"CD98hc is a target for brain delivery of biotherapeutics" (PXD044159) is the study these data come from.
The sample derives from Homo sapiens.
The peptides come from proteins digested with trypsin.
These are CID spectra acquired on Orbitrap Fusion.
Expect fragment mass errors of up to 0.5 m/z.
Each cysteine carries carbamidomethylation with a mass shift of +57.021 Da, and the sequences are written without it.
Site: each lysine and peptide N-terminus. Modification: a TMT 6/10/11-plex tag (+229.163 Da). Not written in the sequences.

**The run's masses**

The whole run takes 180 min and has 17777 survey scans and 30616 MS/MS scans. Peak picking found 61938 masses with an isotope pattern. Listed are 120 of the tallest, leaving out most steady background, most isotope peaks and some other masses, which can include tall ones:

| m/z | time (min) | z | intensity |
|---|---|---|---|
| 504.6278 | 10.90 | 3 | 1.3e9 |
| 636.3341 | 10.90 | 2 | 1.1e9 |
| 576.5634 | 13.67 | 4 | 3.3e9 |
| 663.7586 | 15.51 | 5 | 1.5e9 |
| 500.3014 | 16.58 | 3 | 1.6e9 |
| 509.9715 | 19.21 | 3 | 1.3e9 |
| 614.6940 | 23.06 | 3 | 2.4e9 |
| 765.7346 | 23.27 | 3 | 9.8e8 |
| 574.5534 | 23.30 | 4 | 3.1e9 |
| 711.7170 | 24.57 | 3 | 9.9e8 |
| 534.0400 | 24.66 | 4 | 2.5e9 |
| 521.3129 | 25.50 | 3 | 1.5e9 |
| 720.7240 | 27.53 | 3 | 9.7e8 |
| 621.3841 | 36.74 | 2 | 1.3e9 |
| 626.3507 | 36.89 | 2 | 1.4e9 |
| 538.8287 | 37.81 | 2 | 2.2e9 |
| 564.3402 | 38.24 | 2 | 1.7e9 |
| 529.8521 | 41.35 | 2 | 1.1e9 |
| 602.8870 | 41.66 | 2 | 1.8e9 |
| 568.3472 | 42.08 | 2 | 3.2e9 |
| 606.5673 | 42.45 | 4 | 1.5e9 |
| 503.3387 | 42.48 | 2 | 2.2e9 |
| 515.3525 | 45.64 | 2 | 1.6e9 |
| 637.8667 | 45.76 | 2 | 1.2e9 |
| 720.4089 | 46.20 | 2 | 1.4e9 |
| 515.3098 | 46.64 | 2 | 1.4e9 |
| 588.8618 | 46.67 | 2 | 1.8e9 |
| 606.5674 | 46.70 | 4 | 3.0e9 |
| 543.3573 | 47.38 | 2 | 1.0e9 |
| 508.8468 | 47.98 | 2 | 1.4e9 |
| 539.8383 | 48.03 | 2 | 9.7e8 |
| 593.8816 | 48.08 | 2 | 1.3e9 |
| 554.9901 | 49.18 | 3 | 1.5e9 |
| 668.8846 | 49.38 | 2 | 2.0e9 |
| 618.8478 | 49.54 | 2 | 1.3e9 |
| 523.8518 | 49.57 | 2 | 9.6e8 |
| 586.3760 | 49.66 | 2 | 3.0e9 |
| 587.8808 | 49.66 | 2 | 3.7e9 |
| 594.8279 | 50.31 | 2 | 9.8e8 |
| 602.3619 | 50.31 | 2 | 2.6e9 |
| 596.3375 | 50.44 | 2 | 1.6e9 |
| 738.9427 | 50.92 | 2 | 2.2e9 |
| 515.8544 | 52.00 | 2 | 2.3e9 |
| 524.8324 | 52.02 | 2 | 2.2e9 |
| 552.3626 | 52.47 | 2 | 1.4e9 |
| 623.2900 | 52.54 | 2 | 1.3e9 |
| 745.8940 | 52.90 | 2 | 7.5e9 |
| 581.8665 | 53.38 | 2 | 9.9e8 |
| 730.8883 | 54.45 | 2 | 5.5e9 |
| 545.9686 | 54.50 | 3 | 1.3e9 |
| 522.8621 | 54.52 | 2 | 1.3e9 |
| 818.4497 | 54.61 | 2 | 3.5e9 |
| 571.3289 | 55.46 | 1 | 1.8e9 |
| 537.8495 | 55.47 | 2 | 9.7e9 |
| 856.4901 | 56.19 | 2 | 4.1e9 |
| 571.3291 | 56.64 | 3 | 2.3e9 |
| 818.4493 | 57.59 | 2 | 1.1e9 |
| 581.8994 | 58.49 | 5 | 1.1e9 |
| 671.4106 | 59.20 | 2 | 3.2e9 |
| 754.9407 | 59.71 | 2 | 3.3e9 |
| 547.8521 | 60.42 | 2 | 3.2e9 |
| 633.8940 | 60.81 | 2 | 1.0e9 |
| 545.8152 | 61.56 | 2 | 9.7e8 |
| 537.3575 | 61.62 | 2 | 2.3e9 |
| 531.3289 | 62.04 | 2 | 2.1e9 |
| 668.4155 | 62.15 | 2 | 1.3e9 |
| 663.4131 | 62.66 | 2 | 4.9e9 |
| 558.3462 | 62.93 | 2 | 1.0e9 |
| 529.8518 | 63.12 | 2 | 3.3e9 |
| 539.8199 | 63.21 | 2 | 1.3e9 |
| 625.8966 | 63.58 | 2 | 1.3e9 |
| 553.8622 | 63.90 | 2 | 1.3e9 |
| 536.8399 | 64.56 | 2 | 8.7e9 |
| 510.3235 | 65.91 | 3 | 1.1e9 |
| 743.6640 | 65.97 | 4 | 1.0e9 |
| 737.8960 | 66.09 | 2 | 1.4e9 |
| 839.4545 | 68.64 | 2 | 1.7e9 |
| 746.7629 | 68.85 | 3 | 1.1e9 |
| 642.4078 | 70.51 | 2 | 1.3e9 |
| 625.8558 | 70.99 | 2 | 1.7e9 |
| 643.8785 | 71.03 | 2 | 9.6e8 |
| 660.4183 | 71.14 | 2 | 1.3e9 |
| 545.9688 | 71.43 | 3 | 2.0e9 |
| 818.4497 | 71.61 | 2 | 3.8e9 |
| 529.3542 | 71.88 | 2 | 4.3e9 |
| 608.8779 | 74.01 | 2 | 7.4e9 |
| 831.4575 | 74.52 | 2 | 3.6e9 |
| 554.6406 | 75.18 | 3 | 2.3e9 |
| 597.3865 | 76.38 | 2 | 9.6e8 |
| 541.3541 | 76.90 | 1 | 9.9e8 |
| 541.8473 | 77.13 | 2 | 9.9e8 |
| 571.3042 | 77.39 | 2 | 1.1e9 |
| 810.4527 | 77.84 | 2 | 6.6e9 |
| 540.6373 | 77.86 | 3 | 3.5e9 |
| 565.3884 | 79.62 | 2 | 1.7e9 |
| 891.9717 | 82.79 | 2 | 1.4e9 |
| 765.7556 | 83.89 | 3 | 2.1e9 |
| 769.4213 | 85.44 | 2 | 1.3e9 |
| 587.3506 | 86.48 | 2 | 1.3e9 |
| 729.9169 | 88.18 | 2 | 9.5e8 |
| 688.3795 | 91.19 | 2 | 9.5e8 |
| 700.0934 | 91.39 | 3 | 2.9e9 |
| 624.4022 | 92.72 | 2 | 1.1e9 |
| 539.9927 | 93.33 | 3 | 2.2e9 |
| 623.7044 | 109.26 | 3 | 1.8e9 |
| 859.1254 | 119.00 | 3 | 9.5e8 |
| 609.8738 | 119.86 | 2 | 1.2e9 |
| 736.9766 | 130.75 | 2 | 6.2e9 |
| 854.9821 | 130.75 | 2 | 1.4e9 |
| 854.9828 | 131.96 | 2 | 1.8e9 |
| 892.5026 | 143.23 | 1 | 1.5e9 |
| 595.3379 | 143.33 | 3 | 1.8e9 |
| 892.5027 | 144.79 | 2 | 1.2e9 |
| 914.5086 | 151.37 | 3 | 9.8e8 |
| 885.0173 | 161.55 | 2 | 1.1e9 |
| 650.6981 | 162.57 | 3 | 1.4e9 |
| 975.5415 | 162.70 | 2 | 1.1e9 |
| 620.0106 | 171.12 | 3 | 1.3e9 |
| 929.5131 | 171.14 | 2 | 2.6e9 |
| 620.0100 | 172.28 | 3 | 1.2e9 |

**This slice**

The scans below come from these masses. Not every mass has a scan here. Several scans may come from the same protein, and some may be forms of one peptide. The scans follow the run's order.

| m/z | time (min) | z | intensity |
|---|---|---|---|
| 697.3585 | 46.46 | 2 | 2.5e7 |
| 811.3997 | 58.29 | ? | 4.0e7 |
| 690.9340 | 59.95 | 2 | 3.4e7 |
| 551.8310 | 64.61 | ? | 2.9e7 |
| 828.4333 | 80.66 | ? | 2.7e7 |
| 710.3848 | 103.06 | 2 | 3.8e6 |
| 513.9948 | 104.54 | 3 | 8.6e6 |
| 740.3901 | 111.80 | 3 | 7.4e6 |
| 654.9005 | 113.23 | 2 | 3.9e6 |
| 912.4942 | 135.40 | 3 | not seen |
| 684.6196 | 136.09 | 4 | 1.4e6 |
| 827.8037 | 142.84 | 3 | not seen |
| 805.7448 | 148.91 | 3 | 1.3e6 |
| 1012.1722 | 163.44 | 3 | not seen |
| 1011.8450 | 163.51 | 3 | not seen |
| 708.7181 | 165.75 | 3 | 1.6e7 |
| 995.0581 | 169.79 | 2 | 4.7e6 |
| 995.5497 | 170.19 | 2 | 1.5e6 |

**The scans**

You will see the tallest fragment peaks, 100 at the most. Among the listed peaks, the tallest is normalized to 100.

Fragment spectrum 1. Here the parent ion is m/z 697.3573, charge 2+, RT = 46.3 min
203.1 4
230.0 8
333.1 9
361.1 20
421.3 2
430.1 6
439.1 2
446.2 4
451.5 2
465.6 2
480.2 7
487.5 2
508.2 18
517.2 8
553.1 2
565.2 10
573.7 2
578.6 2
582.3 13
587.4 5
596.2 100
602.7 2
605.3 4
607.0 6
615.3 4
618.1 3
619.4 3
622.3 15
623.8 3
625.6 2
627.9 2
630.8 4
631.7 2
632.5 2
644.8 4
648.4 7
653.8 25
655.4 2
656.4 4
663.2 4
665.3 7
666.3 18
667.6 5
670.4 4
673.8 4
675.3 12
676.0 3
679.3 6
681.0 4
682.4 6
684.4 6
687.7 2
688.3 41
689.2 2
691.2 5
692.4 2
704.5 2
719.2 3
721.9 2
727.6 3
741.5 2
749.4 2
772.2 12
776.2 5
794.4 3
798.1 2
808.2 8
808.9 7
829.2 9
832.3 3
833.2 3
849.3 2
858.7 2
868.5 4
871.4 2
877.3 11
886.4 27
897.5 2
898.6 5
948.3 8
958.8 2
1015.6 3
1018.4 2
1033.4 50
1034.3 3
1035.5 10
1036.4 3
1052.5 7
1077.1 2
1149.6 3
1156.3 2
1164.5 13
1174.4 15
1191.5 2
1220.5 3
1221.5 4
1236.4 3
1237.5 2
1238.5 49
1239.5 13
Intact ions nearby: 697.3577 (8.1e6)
Marked peaks: 203.1 is y2 +PS; 446.2 is y4 +SR; 517.2 is y5 +A; 618.1 is y6 +T; 675.3 is y7 +G; 772.2 is y8 +P; 829.2 is y9 +G; 886.4 is y10 +G; 1033.4 is y11 +F; 361.1 is b1 +M; 508.2 is b2 +F; 565.2 is b3 +G; 622.3 is b4 +G; 719.2 is b5 +P; 776.2 is b6 +G; 877.3 is b7 +T; 948.3 is b8 +A; 1035.5 is b9 +S; 1191.5 is b10 +R; 596.2 is b10(2+); 1174.4 is b10-NH3; 333.1 is a1; 480.2 is a2; 688.3 is parent-H2O(2+); 1034.3 is y11 iso1; 1036.4 is b9 iso1
Proposed sequence: MFGGPGTASRPS
Probability correct: 0.99

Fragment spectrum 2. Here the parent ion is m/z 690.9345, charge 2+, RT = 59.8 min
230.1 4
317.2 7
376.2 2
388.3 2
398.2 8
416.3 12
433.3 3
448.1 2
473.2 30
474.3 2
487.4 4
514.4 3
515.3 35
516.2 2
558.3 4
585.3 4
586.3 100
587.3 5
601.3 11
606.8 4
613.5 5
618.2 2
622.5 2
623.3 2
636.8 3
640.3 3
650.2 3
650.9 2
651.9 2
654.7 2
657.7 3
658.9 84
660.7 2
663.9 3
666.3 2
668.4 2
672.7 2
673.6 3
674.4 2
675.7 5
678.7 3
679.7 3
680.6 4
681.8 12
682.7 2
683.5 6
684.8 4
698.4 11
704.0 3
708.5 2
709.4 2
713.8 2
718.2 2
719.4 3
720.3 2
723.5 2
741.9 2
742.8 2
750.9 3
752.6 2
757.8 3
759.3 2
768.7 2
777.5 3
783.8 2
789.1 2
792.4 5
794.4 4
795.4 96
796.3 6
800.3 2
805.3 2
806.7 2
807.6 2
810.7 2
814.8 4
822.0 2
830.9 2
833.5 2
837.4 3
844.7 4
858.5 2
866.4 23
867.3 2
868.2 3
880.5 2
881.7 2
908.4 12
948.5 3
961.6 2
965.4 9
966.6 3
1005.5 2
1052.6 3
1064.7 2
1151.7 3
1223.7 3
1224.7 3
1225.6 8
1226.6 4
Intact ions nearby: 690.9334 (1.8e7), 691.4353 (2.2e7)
Marked peaks: 376.2 is y1 +K; 473.2 is y2 +P; 601.3 is y4 +GA; 698.4 is y5 +P; 795.4 is y6 +P; 866.4 is y7 +A; 965.4 is y8 +V; 317.2 is b1 +S; 416.3 is b2 +V; 515.3 is b3 +V; 586.3 is b4 +A; 683.5 is b5 +P; 837.4 is b7 +PG; 908.4 is b8 +A; 1005.5 is b9 +P; 948.5 is y8-NH3; 388.3 is a2; 558.3 is a4; 880.5 is a8; 681.8 is parent-H2O(2+); 474.3 is y2 iso1; 516.2 is b3 iso1; 587.3 is b4 iso1; 796.3 is y6 iso1; 867.3 is y7 iso1; 966.6 is y8 iso1
Proposed sequence: SVVAPPGAPK
Probability correct: 0.99

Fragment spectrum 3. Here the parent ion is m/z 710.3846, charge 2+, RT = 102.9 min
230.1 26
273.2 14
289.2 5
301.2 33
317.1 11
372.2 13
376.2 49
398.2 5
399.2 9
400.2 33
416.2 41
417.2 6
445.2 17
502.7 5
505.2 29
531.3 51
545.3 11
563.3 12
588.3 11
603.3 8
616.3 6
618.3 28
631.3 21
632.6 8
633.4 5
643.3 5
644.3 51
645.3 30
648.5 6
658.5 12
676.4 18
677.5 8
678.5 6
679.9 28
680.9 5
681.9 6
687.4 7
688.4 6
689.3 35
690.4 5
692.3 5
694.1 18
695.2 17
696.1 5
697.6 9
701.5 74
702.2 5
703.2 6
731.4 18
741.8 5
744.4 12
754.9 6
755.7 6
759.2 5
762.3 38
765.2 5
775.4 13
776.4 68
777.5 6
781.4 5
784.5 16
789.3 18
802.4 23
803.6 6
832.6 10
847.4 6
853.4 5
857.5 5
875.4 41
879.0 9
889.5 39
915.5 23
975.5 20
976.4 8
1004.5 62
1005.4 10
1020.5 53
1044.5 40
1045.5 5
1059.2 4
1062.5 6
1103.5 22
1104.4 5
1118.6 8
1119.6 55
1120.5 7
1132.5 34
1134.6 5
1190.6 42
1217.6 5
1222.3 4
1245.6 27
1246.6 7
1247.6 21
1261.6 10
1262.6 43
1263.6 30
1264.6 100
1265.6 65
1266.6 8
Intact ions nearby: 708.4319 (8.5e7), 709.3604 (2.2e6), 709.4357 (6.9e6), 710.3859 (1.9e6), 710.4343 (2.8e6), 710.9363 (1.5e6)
Marked peaks: 416.2 is y3 +QLR; 545.3 is y4 +E; 273.2 is y4(2+); 789.3 is y6 +ML; 975.5 is y7 +W; 1103.5 is y8 +Q; 317.1 is b1 +S; 445.2 is b2 +Q; 631.3 is b3 +W; 762.3 is b4 +M; 875.4 is b5 +L; 1004.5 is b6 +E; 1132.5 is b7 +Q; 1245.6 is b8 +L; 398.2 is y3-H2O; 399.2 is y3-NH3; 744.4 is b4-H2O; 857.5 is b5-H2O; 289.2 is a1; 603.3 is a3; 847.4 is a5; 1217.6 is a8; 701.5 is parent-H2O(2+); 976.4 is y7 iso1; 1005.4 is b6 iso1; 1104.4 is y8 iso1; 1246.6 is b8 iso1
Proposed sequence: SQWMLEQLR
Probability correct: 0.99

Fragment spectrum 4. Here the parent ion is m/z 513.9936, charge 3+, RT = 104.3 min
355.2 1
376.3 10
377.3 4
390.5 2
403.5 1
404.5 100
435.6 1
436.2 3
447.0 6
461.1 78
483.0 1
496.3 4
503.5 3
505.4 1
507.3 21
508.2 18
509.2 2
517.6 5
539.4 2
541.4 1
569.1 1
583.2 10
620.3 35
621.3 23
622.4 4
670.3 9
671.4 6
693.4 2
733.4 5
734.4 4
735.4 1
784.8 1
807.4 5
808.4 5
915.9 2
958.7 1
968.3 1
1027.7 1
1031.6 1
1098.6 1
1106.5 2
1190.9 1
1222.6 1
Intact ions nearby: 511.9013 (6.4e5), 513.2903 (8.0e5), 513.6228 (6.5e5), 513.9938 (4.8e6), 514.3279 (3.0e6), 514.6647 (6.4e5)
Marked peaks: 376.3 is y1 +K; 507.3 is y2 +M; 620.3 is y3 +I; 733.4 is y4 +I; 436.2 is y5(2+) +H; 1098.6 is y7 +VE; 670.3 is b4; 807.4 is b5 +H; 404.5 is b5(2+); 461.1 is b6(2+) +I; 517.6 is b7(2+) +I; 583.2 is b8(2+) +M; 377.3 is y1 iso1
Proposed sequence: IVVEHIIMK
Probability correct: 0.99

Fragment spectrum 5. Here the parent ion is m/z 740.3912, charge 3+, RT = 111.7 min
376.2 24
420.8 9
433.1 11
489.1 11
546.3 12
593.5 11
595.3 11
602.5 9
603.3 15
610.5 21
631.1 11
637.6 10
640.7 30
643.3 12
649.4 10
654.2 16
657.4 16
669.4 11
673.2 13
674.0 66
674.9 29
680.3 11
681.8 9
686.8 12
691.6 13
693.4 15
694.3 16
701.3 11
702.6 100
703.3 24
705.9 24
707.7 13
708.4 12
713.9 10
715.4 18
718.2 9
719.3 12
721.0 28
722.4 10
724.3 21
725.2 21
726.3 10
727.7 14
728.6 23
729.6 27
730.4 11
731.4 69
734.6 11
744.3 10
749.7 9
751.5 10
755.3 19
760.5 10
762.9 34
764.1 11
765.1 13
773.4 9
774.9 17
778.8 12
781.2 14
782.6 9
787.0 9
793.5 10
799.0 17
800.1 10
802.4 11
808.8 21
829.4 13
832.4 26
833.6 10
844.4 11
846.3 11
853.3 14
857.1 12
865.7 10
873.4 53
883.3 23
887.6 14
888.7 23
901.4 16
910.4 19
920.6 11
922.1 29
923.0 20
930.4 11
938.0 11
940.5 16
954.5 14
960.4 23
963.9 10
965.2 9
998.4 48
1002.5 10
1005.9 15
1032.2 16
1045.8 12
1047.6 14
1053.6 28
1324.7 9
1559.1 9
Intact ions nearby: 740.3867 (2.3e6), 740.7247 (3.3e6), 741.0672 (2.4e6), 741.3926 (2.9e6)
Marked peaks: 376.2 is y1 +K; 603.3 is y3 +NL; 731.4 is y5 +GA; 832.4 is y6 +T; 1002.5 is y8 +GL; 674.0 is y11(2+) +PCS; 938.0 is y15(2+); 595.3 is b3 +DIH; 873.4 is b5 +FM; 694.3 is b10(2+); 773.4 is b12(2+) +TG; 808.8 is b13(2+) +A; 734.6 is parent-H2O(3+); 833.6 is y6 iso1
Proposed sequence: DIHFMPCSGLTGANLK
Probability correct: 0.55
Next best: DIHFMPCSGLTGANIK, probability 0.35

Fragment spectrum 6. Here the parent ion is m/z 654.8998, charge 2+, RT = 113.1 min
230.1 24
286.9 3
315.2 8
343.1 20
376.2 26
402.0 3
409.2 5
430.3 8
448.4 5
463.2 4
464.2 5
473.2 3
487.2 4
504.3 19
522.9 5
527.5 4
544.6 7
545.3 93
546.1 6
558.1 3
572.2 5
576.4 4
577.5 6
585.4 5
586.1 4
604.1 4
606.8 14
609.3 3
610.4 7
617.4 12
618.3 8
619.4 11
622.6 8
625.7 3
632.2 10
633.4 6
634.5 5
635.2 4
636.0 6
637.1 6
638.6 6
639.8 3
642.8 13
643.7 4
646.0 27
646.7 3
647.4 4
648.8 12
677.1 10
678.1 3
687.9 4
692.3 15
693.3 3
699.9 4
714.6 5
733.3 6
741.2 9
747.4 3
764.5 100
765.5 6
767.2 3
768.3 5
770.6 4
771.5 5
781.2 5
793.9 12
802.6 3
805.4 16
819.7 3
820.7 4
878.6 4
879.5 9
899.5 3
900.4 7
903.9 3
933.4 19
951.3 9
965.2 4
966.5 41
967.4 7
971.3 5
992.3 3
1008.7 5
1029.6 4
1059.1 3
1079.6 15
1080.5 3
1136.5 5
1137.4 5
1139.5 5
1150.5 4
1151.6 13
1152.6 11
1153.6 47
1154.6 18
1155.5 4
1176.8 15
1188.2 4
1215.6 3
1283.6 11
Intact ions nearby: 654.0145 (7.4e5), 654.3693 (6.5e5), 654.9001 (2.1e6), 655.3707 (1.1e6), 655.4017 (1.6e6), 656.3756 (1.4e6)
Marked peaks: 376.2 is y1 +K; 504.3 is y2 +Q; 617.4 is y3 +L; 764.5 is y4 +F; 879.5 is y5 +D; 966.5 is y6 +S; 343.1 is b1 +I; 430.3 is b2 +S; 545.3 is b3 +D; 692.3 is b4 +F; 805.4 is b5 +L; 933.4 is b6 +Q; 747.4 is y4-NH3; 315.2 is a1; 646.0 is parent-H2O(2+); 546.1 is b3 iso1; 693.3 is b4 iso1; 765.5 is y4 iso1; 967.4 is y6 iso1
Proposed sequence: ISDFLQK
Probability correct: 0.99

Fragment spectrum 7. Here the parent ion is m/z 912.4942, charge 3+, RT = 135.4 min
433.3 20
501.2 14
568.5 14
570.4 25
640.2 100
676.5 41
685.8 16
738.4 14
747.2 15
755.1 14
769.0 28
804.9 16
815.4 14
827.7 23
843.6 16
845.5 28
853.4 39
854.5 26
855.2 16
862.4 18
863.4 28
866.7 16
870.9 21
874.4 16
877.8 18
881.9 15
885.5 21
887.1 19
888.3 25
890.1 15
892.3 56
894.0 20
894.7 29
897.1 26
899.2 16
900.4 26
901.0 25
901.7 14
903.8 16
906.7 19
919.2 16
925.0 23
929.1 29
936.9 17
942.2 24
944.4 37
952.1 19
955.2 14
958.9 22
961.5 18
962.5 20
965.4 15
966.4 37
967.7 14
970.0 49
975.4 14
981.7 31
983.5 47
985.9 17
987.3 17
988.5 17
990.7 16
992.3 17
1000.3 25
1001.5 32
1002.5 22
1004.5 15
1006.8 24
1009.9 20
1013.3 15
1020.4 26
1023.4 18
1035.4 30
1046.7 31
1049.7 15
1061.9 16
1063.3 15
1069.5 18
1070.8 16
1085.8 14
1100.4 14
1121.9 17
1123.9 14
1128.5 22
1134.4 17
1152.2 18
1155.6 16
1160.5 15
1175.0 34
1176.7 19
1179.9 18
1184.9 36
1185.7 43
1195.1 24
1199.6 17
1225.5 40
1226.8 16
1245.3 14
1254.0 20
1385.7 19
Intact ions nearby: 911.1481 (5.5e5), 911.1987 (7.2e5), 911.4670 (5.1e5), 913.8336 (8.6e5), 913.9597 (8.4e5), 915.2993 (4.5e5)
Marked peaks: 433.3 is y2 +GK; 570.4 is y3 +H; 845.5 is y5 +FQ; 944.4 is y6 +V; 1001.5 is y7 +G; 885.5 is y14(2+); 1176.7 is y20(2+); 853.4 is b7; 966.4 is b8 +L; 1152.2 is b20(2+); 983.5 is y7-H2O; 738.4 is b6 or b13(2+); 1225.5 is y21(2+) or b11; 854.5 is b7 iso1; 1002.5 is y7 iso1
Proposed sequence: GPAIGIDLGTTYSCVGVFQHGK
Probability correct: 0.99

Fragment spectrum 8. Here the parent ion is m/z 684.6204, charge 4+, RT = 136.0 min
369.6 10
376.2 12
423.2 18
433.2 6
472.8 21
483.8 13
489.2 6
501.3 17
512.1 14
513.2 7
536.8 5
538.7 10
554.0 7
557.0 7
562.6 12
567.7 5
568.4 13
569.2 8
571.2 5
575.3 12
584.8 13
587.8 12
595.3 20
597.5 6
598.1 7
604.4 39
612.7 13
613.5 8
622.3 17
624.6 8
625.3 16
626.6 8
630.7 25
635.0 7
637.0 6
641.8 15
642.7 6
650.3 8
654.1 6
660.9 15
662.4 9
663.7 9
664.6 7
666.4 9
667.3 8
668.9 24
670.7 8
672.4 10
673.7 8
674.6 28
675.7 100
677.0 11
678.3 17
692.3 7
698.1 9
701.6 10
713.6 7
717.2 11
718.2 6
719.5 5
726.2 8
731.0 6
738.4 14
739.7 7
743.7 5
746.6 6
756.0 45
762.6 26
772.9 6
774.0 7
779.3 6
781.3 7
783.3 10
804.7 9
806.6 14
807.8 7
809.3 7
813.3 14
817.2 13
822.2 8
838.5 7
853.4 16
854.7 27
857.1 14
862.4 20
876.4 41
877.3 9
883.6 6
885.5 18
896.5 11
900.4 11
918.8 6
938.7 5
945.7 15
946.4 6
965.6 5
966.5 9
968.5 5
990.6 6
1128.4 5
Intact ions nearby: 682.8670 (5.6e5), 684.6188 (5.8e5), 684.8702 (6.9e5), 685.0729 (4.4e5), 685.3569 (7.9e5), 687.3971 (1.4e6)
The same neutral mass as scan 7, at another charge. Shared peaks include that scan's b7, b8, y2 and y14(2+).
Marked peaks: 376.2 is y1 +K; 433.2 is y2 +G; 756.0 is y11(2+); 806.6 is y12(2+) +T; 857.1 is y13(2+) +T; 885.5 is y14(2+) +G; 568.4 is b4; 625.3 is b5 +G; 853.4 is b7 +ID; 966.5 is b8 +L; 896.5 is b16(2+); 876.4 is y14-H2O(2+); 604.4 is b11-H2O(2+); 738.4 is b6 or b13(2+)
Proposed sequence: GPAIGIDLGTTYSCVGVFQHGK
Probability correct: 0.99

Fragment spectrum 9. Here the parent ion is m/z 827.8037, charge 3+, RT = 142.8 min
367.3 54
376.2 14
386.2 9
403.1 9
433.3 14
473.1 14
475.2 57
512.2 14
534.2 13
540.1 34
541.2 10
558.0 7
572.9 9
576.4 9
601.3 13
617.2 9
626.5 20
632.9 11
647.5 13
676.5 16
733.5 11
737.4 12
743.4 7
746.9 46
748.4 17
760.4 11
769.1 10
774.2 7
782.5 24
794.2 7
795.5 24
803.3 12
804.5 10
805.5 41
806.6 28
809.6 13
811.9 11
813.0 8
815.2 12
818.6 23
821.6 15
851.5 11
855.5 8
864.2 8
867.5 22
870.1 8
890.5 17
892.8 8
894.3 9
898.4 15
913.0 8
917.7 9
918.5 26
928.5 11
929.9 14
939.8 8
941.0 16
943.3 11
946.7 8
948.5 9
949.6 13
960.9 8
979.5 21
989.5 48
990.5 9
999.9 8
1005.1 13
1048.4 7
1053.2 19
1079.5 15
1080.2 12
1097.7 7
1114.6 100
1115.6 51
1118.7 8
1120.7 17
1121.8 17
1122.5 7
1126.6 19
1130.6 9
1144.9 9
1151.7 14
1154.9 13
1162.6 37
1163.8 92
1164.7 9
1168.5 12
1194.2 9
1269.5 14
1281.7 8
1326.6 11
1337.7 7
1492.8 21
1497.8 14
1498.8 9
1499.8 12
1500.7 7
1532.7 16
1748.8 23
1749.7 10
Marked peaks: 376.2 is y1 +K; 733.5 is y2 +K; 367.3 is y2(2+); 949.6 is y4 +TD; 475.2 is y4(2+); 1151.7 is y6 +SD; 576.4 is y6(2+); 632.9 is y7(2+) +L; 1492.8 is y9 +PM; 746.9 is y9(2+); 782.5 is y10(2+) +A; 867.5 is y12(2+) +GL; 941.0 is y13(2+) +F; 601.3 is b4; 748.4 is b5 +F; 805.5 is b6 +G; 918.5 is b7 +L; 989.5 is b8 +A; 1532.7 is b13; 1748.8 is b15 +TD; 890.5 is a7; 990.5 is b8 iso1; 1749.7 is b15 iso1
Proposed sequence: GNSIFGLAPMLSDTDKK
Probability correct: 0.99

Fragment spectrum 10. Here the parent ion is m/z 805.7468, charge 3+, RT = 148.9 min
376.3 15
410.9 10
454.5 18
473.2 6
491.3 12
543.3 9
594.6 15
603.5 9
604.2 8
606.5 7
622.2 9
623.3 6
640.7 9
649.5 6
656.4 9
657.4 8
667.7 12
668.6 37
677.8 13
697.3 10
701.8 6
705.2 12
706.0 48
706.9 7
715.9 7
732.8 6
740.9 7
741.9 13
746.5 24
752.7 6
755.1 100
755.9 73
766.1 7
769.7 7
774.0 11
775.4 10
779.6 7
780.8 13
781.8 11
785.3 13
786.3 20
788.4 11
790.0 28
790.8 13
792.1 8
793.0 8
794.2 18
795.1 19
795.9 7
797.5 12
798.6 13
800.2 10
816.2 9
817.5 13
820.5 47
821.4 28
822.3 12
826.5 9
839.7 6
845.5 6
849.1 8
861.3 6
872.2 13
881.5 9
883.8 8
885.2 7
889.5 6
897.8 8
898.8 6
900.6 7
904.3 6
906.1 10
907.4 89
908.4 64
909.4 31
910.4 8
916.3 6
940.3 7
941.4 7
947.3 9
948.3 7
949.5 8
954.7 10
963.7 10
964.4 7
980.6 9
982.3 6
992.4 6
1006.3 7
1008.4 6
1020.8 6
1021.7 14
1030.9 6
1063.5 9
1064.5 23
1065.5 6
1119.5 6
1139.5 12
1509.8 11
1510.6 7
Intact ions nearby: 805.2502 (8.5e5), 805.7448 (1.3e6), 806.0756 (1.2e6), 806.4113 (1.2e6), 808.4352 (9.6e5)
Marked peaks: 376.3 is y1 +K; 491.3 is y2 +D; 622.2 is y3 +M; 820.5 is y5 +PT; 410.9 is y5(2+); 907.4 is y6 +S; 454.5 is y6(2+); 1006.3 is y7 +V; 1063.5 is y8 +G; 649.5 is y10(2+) +SF; 543.3 is b3 +AEI; 656.4 is b4 +L; 947.3 is b6 +CM; 603.5 is b9(2+) +GNS; 755.1 is b12(2+) +FGV; 798.6 is b13(2+) +S; 604.2 is y3-H2O; 889.5 is y6-H2O; 705.2 is b11(2+) or y4-H2O; 821.4 is y5 iso1; 908.4 is y6 iso1; 948.3 is b6 iso1
Proposed sequence: AEILCMGNSFGVSPTMDK
Probability correct: 0.90

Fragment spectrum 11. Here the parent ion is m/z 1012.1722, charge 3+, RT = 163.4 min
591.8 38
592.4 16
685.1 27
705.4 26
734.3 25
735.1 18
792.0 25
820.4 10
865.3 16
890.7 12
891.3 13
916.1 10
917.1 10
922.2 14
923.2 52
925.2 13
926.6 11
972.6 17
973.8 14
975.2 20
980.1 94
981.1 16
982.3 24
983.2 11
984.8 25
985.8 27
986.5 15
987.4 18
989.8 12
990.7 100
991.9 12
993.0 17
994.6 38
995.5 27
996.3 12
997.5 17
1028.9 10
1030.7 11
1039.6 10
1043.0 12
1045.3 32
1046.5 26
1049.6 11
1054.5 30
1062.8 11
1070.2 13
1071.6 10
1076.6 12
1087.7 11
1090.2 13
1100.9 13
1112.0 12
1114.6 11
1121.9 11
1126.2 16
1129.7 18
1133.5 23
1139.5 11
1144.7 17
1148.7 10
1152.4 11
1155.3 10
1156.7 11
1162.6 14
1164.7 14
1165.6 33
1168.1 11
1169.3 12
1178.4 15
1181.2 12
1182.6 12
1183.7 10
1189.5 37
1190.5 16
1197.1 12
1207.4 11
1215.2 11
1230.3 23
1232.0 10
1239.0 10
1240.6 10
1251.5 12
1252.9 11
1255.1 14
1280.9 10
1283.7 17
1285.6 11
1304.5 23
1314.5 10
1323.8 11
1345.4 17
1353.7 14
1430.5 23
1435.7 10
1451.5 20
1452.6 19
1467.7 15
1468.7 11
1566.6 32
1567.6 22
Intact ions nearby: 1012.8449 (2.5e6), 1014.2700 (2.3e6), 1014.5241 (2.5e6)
Marked peaks: 705.4 is y6; 820.4 is y7 +D; 1045.3 is y9 +PQ; 1189.5 is y11 +GS; 1304.5 is y12 +N[+0.9840]; 1451.5 is y13 +M[+15.9949]; 1566.6 is y14 +D; 926.6 is y16(2+) +WV; 990.7 is y17(2+) +Q; 1087.7 is y19(2+) +GH; 1054.5 is b8; 1182.6 is b9 +Q; 591.8 is b9(2+); 1467.7 is b11 +WV; 792.0 is b12(2+) +D; 865.3 is b13(2+) +M[+15.9949]; 923.2 is b14(2+) +N[+0.9840]; 1165.6 is b19(2+) or b9-NH3; 1183.7 is b9 iso1; 1190.5 is y11 iso1; 1452.6 is y13 iso1; 1468.7 is b11 iso1; 1567.6 is y14 iso1
Proposed sequence: IIGIFSGHQWVDM[+15.9949]N[+0.9840]GSPQDFNVAVR picked at isotope +1
Probability correct: 0.70
Next best: IIGIFSGHQWVDM[+15.9949]NGSPQ[+0.9840]DFNVAVR picked at isotope +1, probability 0.20

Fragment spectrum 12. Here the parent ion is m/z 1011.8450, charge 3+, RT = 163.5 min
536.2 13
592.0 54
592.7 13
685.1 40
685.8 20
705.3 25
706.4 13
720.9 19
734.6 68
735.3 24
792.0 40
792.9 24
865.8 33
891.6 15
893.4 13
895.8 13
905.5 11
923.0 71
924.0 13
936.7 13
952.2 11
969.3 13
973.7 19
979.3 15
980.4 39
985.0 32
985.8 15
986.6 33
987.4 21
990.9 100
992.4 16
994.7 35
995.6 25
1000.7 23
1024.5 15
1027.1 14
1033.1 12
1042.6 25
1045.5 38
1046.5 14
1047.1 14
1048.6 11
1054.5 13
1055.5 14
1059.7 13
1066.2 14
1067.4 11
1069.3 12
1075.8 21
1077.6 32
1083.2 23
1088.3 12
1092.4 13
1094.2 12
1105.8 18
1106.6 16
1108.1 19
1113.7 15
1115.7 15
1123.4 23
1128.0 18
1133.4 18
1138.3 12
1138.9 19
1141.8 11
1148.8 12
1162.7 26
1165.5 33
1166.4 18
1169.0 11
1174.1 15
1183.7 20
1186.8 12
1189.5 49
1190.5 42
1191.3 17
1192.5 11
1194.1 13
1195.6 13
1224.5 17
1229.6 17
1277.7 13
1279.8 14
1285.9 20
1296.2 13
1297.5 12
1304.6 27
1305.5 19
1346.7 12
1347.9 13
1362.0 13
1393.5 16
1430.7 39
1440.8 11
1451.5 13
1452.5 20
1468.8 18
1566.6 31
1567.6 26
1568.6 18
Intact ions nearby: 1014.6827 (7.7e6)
Marked peaks: 705.3 is y6; 1045.5 is y9 +PQD; 1189.5 is y11 +GS; 1304.6 is y12 +N[+0.9840]; 1566.6 is y14 +DM[+15.9949]; 990.9 is y17(2+) +QWV; 1054.5 is b8; 592.0 is b9(2+) +Q; 685.1 is b10(2+) +W; 734.6 is b11(2+) +V; 792.0 is b12(2+) +D; 865.8 is b13(2+) +M[+15.9949]; 923.0 is b14(2+) +N[+0.9840]; 1165.5 is b19(2+); 706.4 is y6 iso1; 1046.5 is y9 iso1; 1190.5 is y11 iso1; 1305.5 is y12 iso1; 1567.6 is y14 iso1
Proposed sequence: IIGIFSGHQWVDM[+15.9949]N[+0.9840]GSPQDFNVAVR
Probability correct: 0.50

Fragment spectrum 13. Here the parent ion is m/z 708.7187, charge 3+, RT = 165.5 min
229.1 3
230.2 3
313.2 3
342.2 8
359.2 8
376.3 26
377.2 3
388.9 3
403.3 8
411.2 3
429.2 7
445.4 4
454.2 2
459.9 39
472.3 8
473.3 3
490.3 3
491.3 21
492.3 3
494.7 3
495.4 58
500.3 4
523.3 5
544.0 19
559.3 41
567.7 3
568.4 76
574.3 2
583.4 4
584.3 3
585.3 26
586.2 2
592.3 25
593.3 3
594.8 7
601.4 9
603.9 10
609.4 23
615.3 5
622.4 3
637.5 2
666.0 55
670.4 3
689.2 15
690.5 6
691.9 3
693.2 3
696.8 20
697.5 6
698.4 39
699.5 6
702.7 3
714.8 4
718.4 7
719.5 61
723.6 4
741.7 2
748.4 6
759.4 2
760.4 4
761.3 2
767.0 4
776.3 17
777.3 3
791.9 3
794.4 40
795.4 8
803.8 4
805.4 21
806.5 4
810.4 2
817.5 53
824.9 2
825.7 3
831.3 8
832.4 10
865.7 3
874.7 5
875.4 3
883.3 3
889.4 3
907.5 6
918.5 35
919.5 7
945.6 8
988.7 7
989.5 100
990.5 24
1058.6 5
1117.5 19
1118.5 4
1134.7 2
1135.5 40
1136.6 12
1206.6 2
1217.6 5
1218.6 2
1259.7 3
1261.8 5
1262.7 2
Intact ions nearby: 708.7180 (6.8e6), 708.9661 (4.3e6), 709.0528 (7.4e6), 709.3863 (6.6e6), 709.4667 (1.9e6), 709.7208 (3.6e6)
Compared with scan 9, this peptide measures about 357.26 Da lighter. Shared peaks include that scan's b4, b5, b6, b7, b8 and y1. Shifted by that mass, divided by the ion's charge: scan 9's y4 to 592.3 (y3 here), y6 to 794.4 (y5 here), y9 to 1135.5 (y8 here), y9(2+) to 568.4 (y8(2+) here), y10(2+) to 603.9 (y9(2+) here).
Marked peaks: 376.3 is y1 +K; 491.3 is y2 +D; 592.3 is y3 +T; 794.4 is y5 +SD; 907.5 is y6 +L; 1135.5 is y8 +PM; 568.4 is y8(2+); 1206.6 is y9 +A; 603.9 is y9(2+); 601.4 is b4; 748.4 is b5 +F; 805.4 is b6 +G; 403.3 is b6(2+); 918.5 is b7 +L; 459.9 is b7(2+); 989.5 is b8 +A; 495.4 is b8(2+); 544.0 is b9(2+) +P; 1217.6 is b10 +M; 609.4 is b10(2+); 666.0 is b11(2+) +L; 817.5 is b14(2+) +SDT; 359.2 is y1-NH3; 574.3 is y3-H2O; 776.3 is y5-H2O; 1117.5 is y8-H2O; 559.3 is y8-H2O(2+); 689.2 is y11(2+) or y4-H2O; 377.2 is y1 iso1; 492.3 is y2 iso1; 593.3 is y3 iso1; 777.3 is y5-H2O iso1; 795.4 is y5 iso1; 806.5 is b6 iso1; 990.5 is b8 iso1; 1136.6 is y8 iso1; 1218.6 is b10 iso1
Proposed sequence: GNSIFGLAPMLSDTDK
Probability correct: 0.99

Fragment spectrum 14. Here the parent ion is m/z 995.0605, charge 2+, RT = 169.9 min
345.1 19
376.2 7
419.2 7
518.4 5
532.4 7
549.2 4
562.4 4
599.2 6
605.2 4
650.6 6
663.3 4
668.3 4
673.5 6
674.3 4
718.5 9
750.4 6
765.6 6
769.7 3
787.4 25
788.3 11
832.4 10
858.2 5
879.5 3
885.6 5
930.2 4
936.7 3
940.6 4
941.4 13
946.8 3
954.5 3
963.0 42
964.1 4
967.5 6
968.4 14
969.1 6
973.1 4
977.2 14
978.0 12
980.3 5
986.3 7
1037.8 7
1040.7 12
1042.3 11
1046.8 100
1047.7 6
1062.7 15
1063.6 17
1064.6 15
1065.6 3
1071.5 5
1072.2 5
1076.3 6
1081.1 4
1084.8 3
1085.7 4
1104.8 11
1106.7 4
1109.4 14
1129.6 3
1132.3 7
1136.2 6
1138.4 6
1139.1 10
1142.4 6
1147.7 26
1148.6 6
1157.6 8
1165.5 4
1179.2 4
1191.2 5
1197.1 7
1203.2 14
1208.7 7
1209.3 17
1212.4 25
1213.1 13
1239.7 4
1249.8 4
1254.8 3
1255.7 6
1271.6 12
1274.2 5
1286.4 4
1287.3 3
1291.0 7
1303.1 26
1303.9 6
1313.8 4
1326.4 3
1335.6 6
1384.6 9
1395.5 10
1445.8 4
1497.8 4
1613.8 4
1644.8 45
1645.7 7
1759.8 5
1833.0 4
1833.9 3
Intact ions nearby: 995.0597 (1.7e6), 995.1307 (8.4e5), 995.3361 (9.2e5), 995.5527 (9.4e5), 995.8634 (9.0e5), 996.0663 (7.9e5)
Marked peaks: 376.2 is y1 +K; 562.4 is y3 +SV; 663.3 is y4 +T; 750.4 is y5 +S; 1157.6 is y8 +YPF; 1271.6 is y9 +N; 1384.6 is y10 +L; 1644.8 is y12 +FL; 345.1 is b1 +D; 605.2 is b3 +FL; 718.5 is b4 +L; 832.4 is b5 +N; 1239.7 is b8 +YPF; 1613.8 is b12; 879.5 is y6-H2O; 967.5 is a6; 1645.7 is y12 iso1
Proposed sequence: DFLLNYPFSTSVK
Probability correct: 0.90

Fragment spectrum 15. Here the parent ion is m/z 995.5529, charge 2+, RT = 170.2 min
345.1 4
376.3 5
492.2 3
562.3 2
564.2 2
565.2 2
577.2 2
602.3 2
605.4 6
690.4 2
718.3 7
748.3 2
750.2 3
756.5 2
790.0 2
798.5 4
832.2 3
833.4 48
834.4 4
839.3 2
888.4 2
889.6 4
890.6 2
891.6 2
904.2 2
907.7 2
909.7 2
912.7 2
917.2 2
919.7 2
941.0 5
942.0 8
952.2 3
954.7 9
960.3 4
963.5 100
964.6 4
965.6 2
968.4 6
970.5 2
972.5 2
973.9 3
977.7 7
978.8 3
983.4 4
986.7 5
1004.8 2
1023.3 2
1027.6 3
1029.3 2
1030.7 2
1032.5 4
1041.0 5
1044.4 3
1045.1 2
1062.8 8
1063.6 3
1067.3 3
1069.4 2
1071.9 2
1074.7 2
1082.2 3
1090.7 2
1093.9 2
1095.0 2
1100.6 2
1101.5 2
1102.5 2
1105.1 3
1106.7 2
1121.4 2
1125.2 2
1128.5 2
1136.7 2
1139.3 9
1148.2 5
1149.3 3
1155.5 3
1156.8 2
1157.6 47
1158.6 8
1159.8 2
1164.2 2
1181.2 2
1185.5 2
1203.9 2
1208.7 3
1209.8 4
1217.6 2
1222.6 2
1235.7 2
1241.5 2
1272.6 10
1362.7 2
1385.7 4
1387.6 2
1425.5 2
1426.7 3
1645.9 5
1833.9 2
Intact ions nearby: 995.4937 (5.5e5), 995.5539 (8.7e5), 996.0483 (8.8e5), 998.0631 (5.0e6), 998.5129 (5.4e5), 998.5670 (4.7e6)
Compared with scan 14, the neutral mass is about 0.98 Da heavier. The peaks in common include that scan's b1, b3, b4, y1, y3 and y8.
Marked peaks: 376.3 is y1 +K; 562.3 is y3 +SV; 1157.6 is y8; 1272.6 is y9 +N[+0.9840]; 1385.7 is y10 +L; 1645.9 is y12 +FL; 345.1 is b1 +D; 492.2 is b2 +F; 605.4 is b3 +L; 718.3 is b4 +L; 833.4 is b5 +N[+0.9840]; 577.2 is a3; 986.7 is parent-H2O(2+); 834.4 is b5 iso1; 1158.6 is y8 iso1
Proposed sequence: DFLLN[+0.9840]YPFSTSVK
Probability correct: 0.98

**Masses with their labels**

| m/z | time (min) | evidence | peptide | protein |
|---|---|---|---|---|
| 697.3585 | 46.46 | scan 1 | MFGGPGTASRPS | VIM |
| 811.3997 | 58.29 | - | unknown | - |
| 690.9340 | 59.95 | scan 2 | SVVAPPGAPK | GSPT1 |
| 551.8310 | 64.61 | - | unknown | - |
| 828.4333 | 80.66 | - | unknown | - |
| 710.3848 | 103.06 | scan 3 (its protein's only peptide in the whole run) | SQWMLEQLR | STXBP6 (rests on one peptide) |
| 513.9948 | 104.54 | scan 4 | IVVEHIIMK | TMEM33 |
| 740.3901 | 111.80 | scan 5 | DIHFMPCSGLTGANLK (I or L uncertain) | GSPT1 (or a close relative) |
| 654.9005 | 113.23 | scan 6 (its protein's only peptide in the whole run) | ISDFLQK | TBC1D9B (rests on one peptide) |
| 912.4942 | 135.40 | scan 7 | GPAIGIDLGTTYSCVGVFQHGK | HSPA2 |
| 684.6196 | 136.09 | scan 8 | GPAIGIDLGTTYSCVGVFQHGK | HSPA2 |
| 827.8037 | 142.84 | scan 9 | GNSIFGLAPMLSDTDKK | ALPL |
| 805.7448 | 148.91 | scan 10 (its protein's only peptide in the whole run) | AEILCMGNSFGVSPTMDK | RAPGEF2 (rests on one peptide) |
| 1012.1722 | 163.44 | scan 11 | IIGIFSGHQWVDM[+15.9949]N[+0.9840]GSPQDFNVAVR picked at isotope +1 (uncertain) | PRSS23 |
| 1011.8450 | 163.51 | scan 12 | IIGIFSGHQWVDM[+15.9949]N[+0.9840]GSPQDFNVAVR (uncertain) | PRSS23, if the peptide is right |
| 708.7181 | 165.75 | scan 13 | GNSIFGLAPMLSDTDK | ALPL |
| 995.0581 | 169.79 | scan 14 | DFLLNYPFSTSVK | PRSS23 |
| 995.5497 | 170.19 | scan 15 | DFLLN[+0.9840]YPFSTSVK | PRSS23 |

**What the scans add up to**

- Scans 2 and 5: 2 peptides of Eukaryotic peptide chain release factor GTP-binding subunit ERF3A (GSPT1, P15170). These scans cover residues 62-71 and 255-270 of its 499 residues. 1 of the peptides could also come from a close relative.
- Scans 9 and 13: 2 peptides of Alkaline phosphatase, tissue-nonspecific isozyme (ALPL, P05186). These scans cover residues 392-408 of its 524 residues.
- Scans 11, 14 and 15: 2 peptides of Serine protease 23 (PRSS23, O95084). These scans cover residues 143-155 and 336-360 of its 383 residues. Scan 12 may belong here too.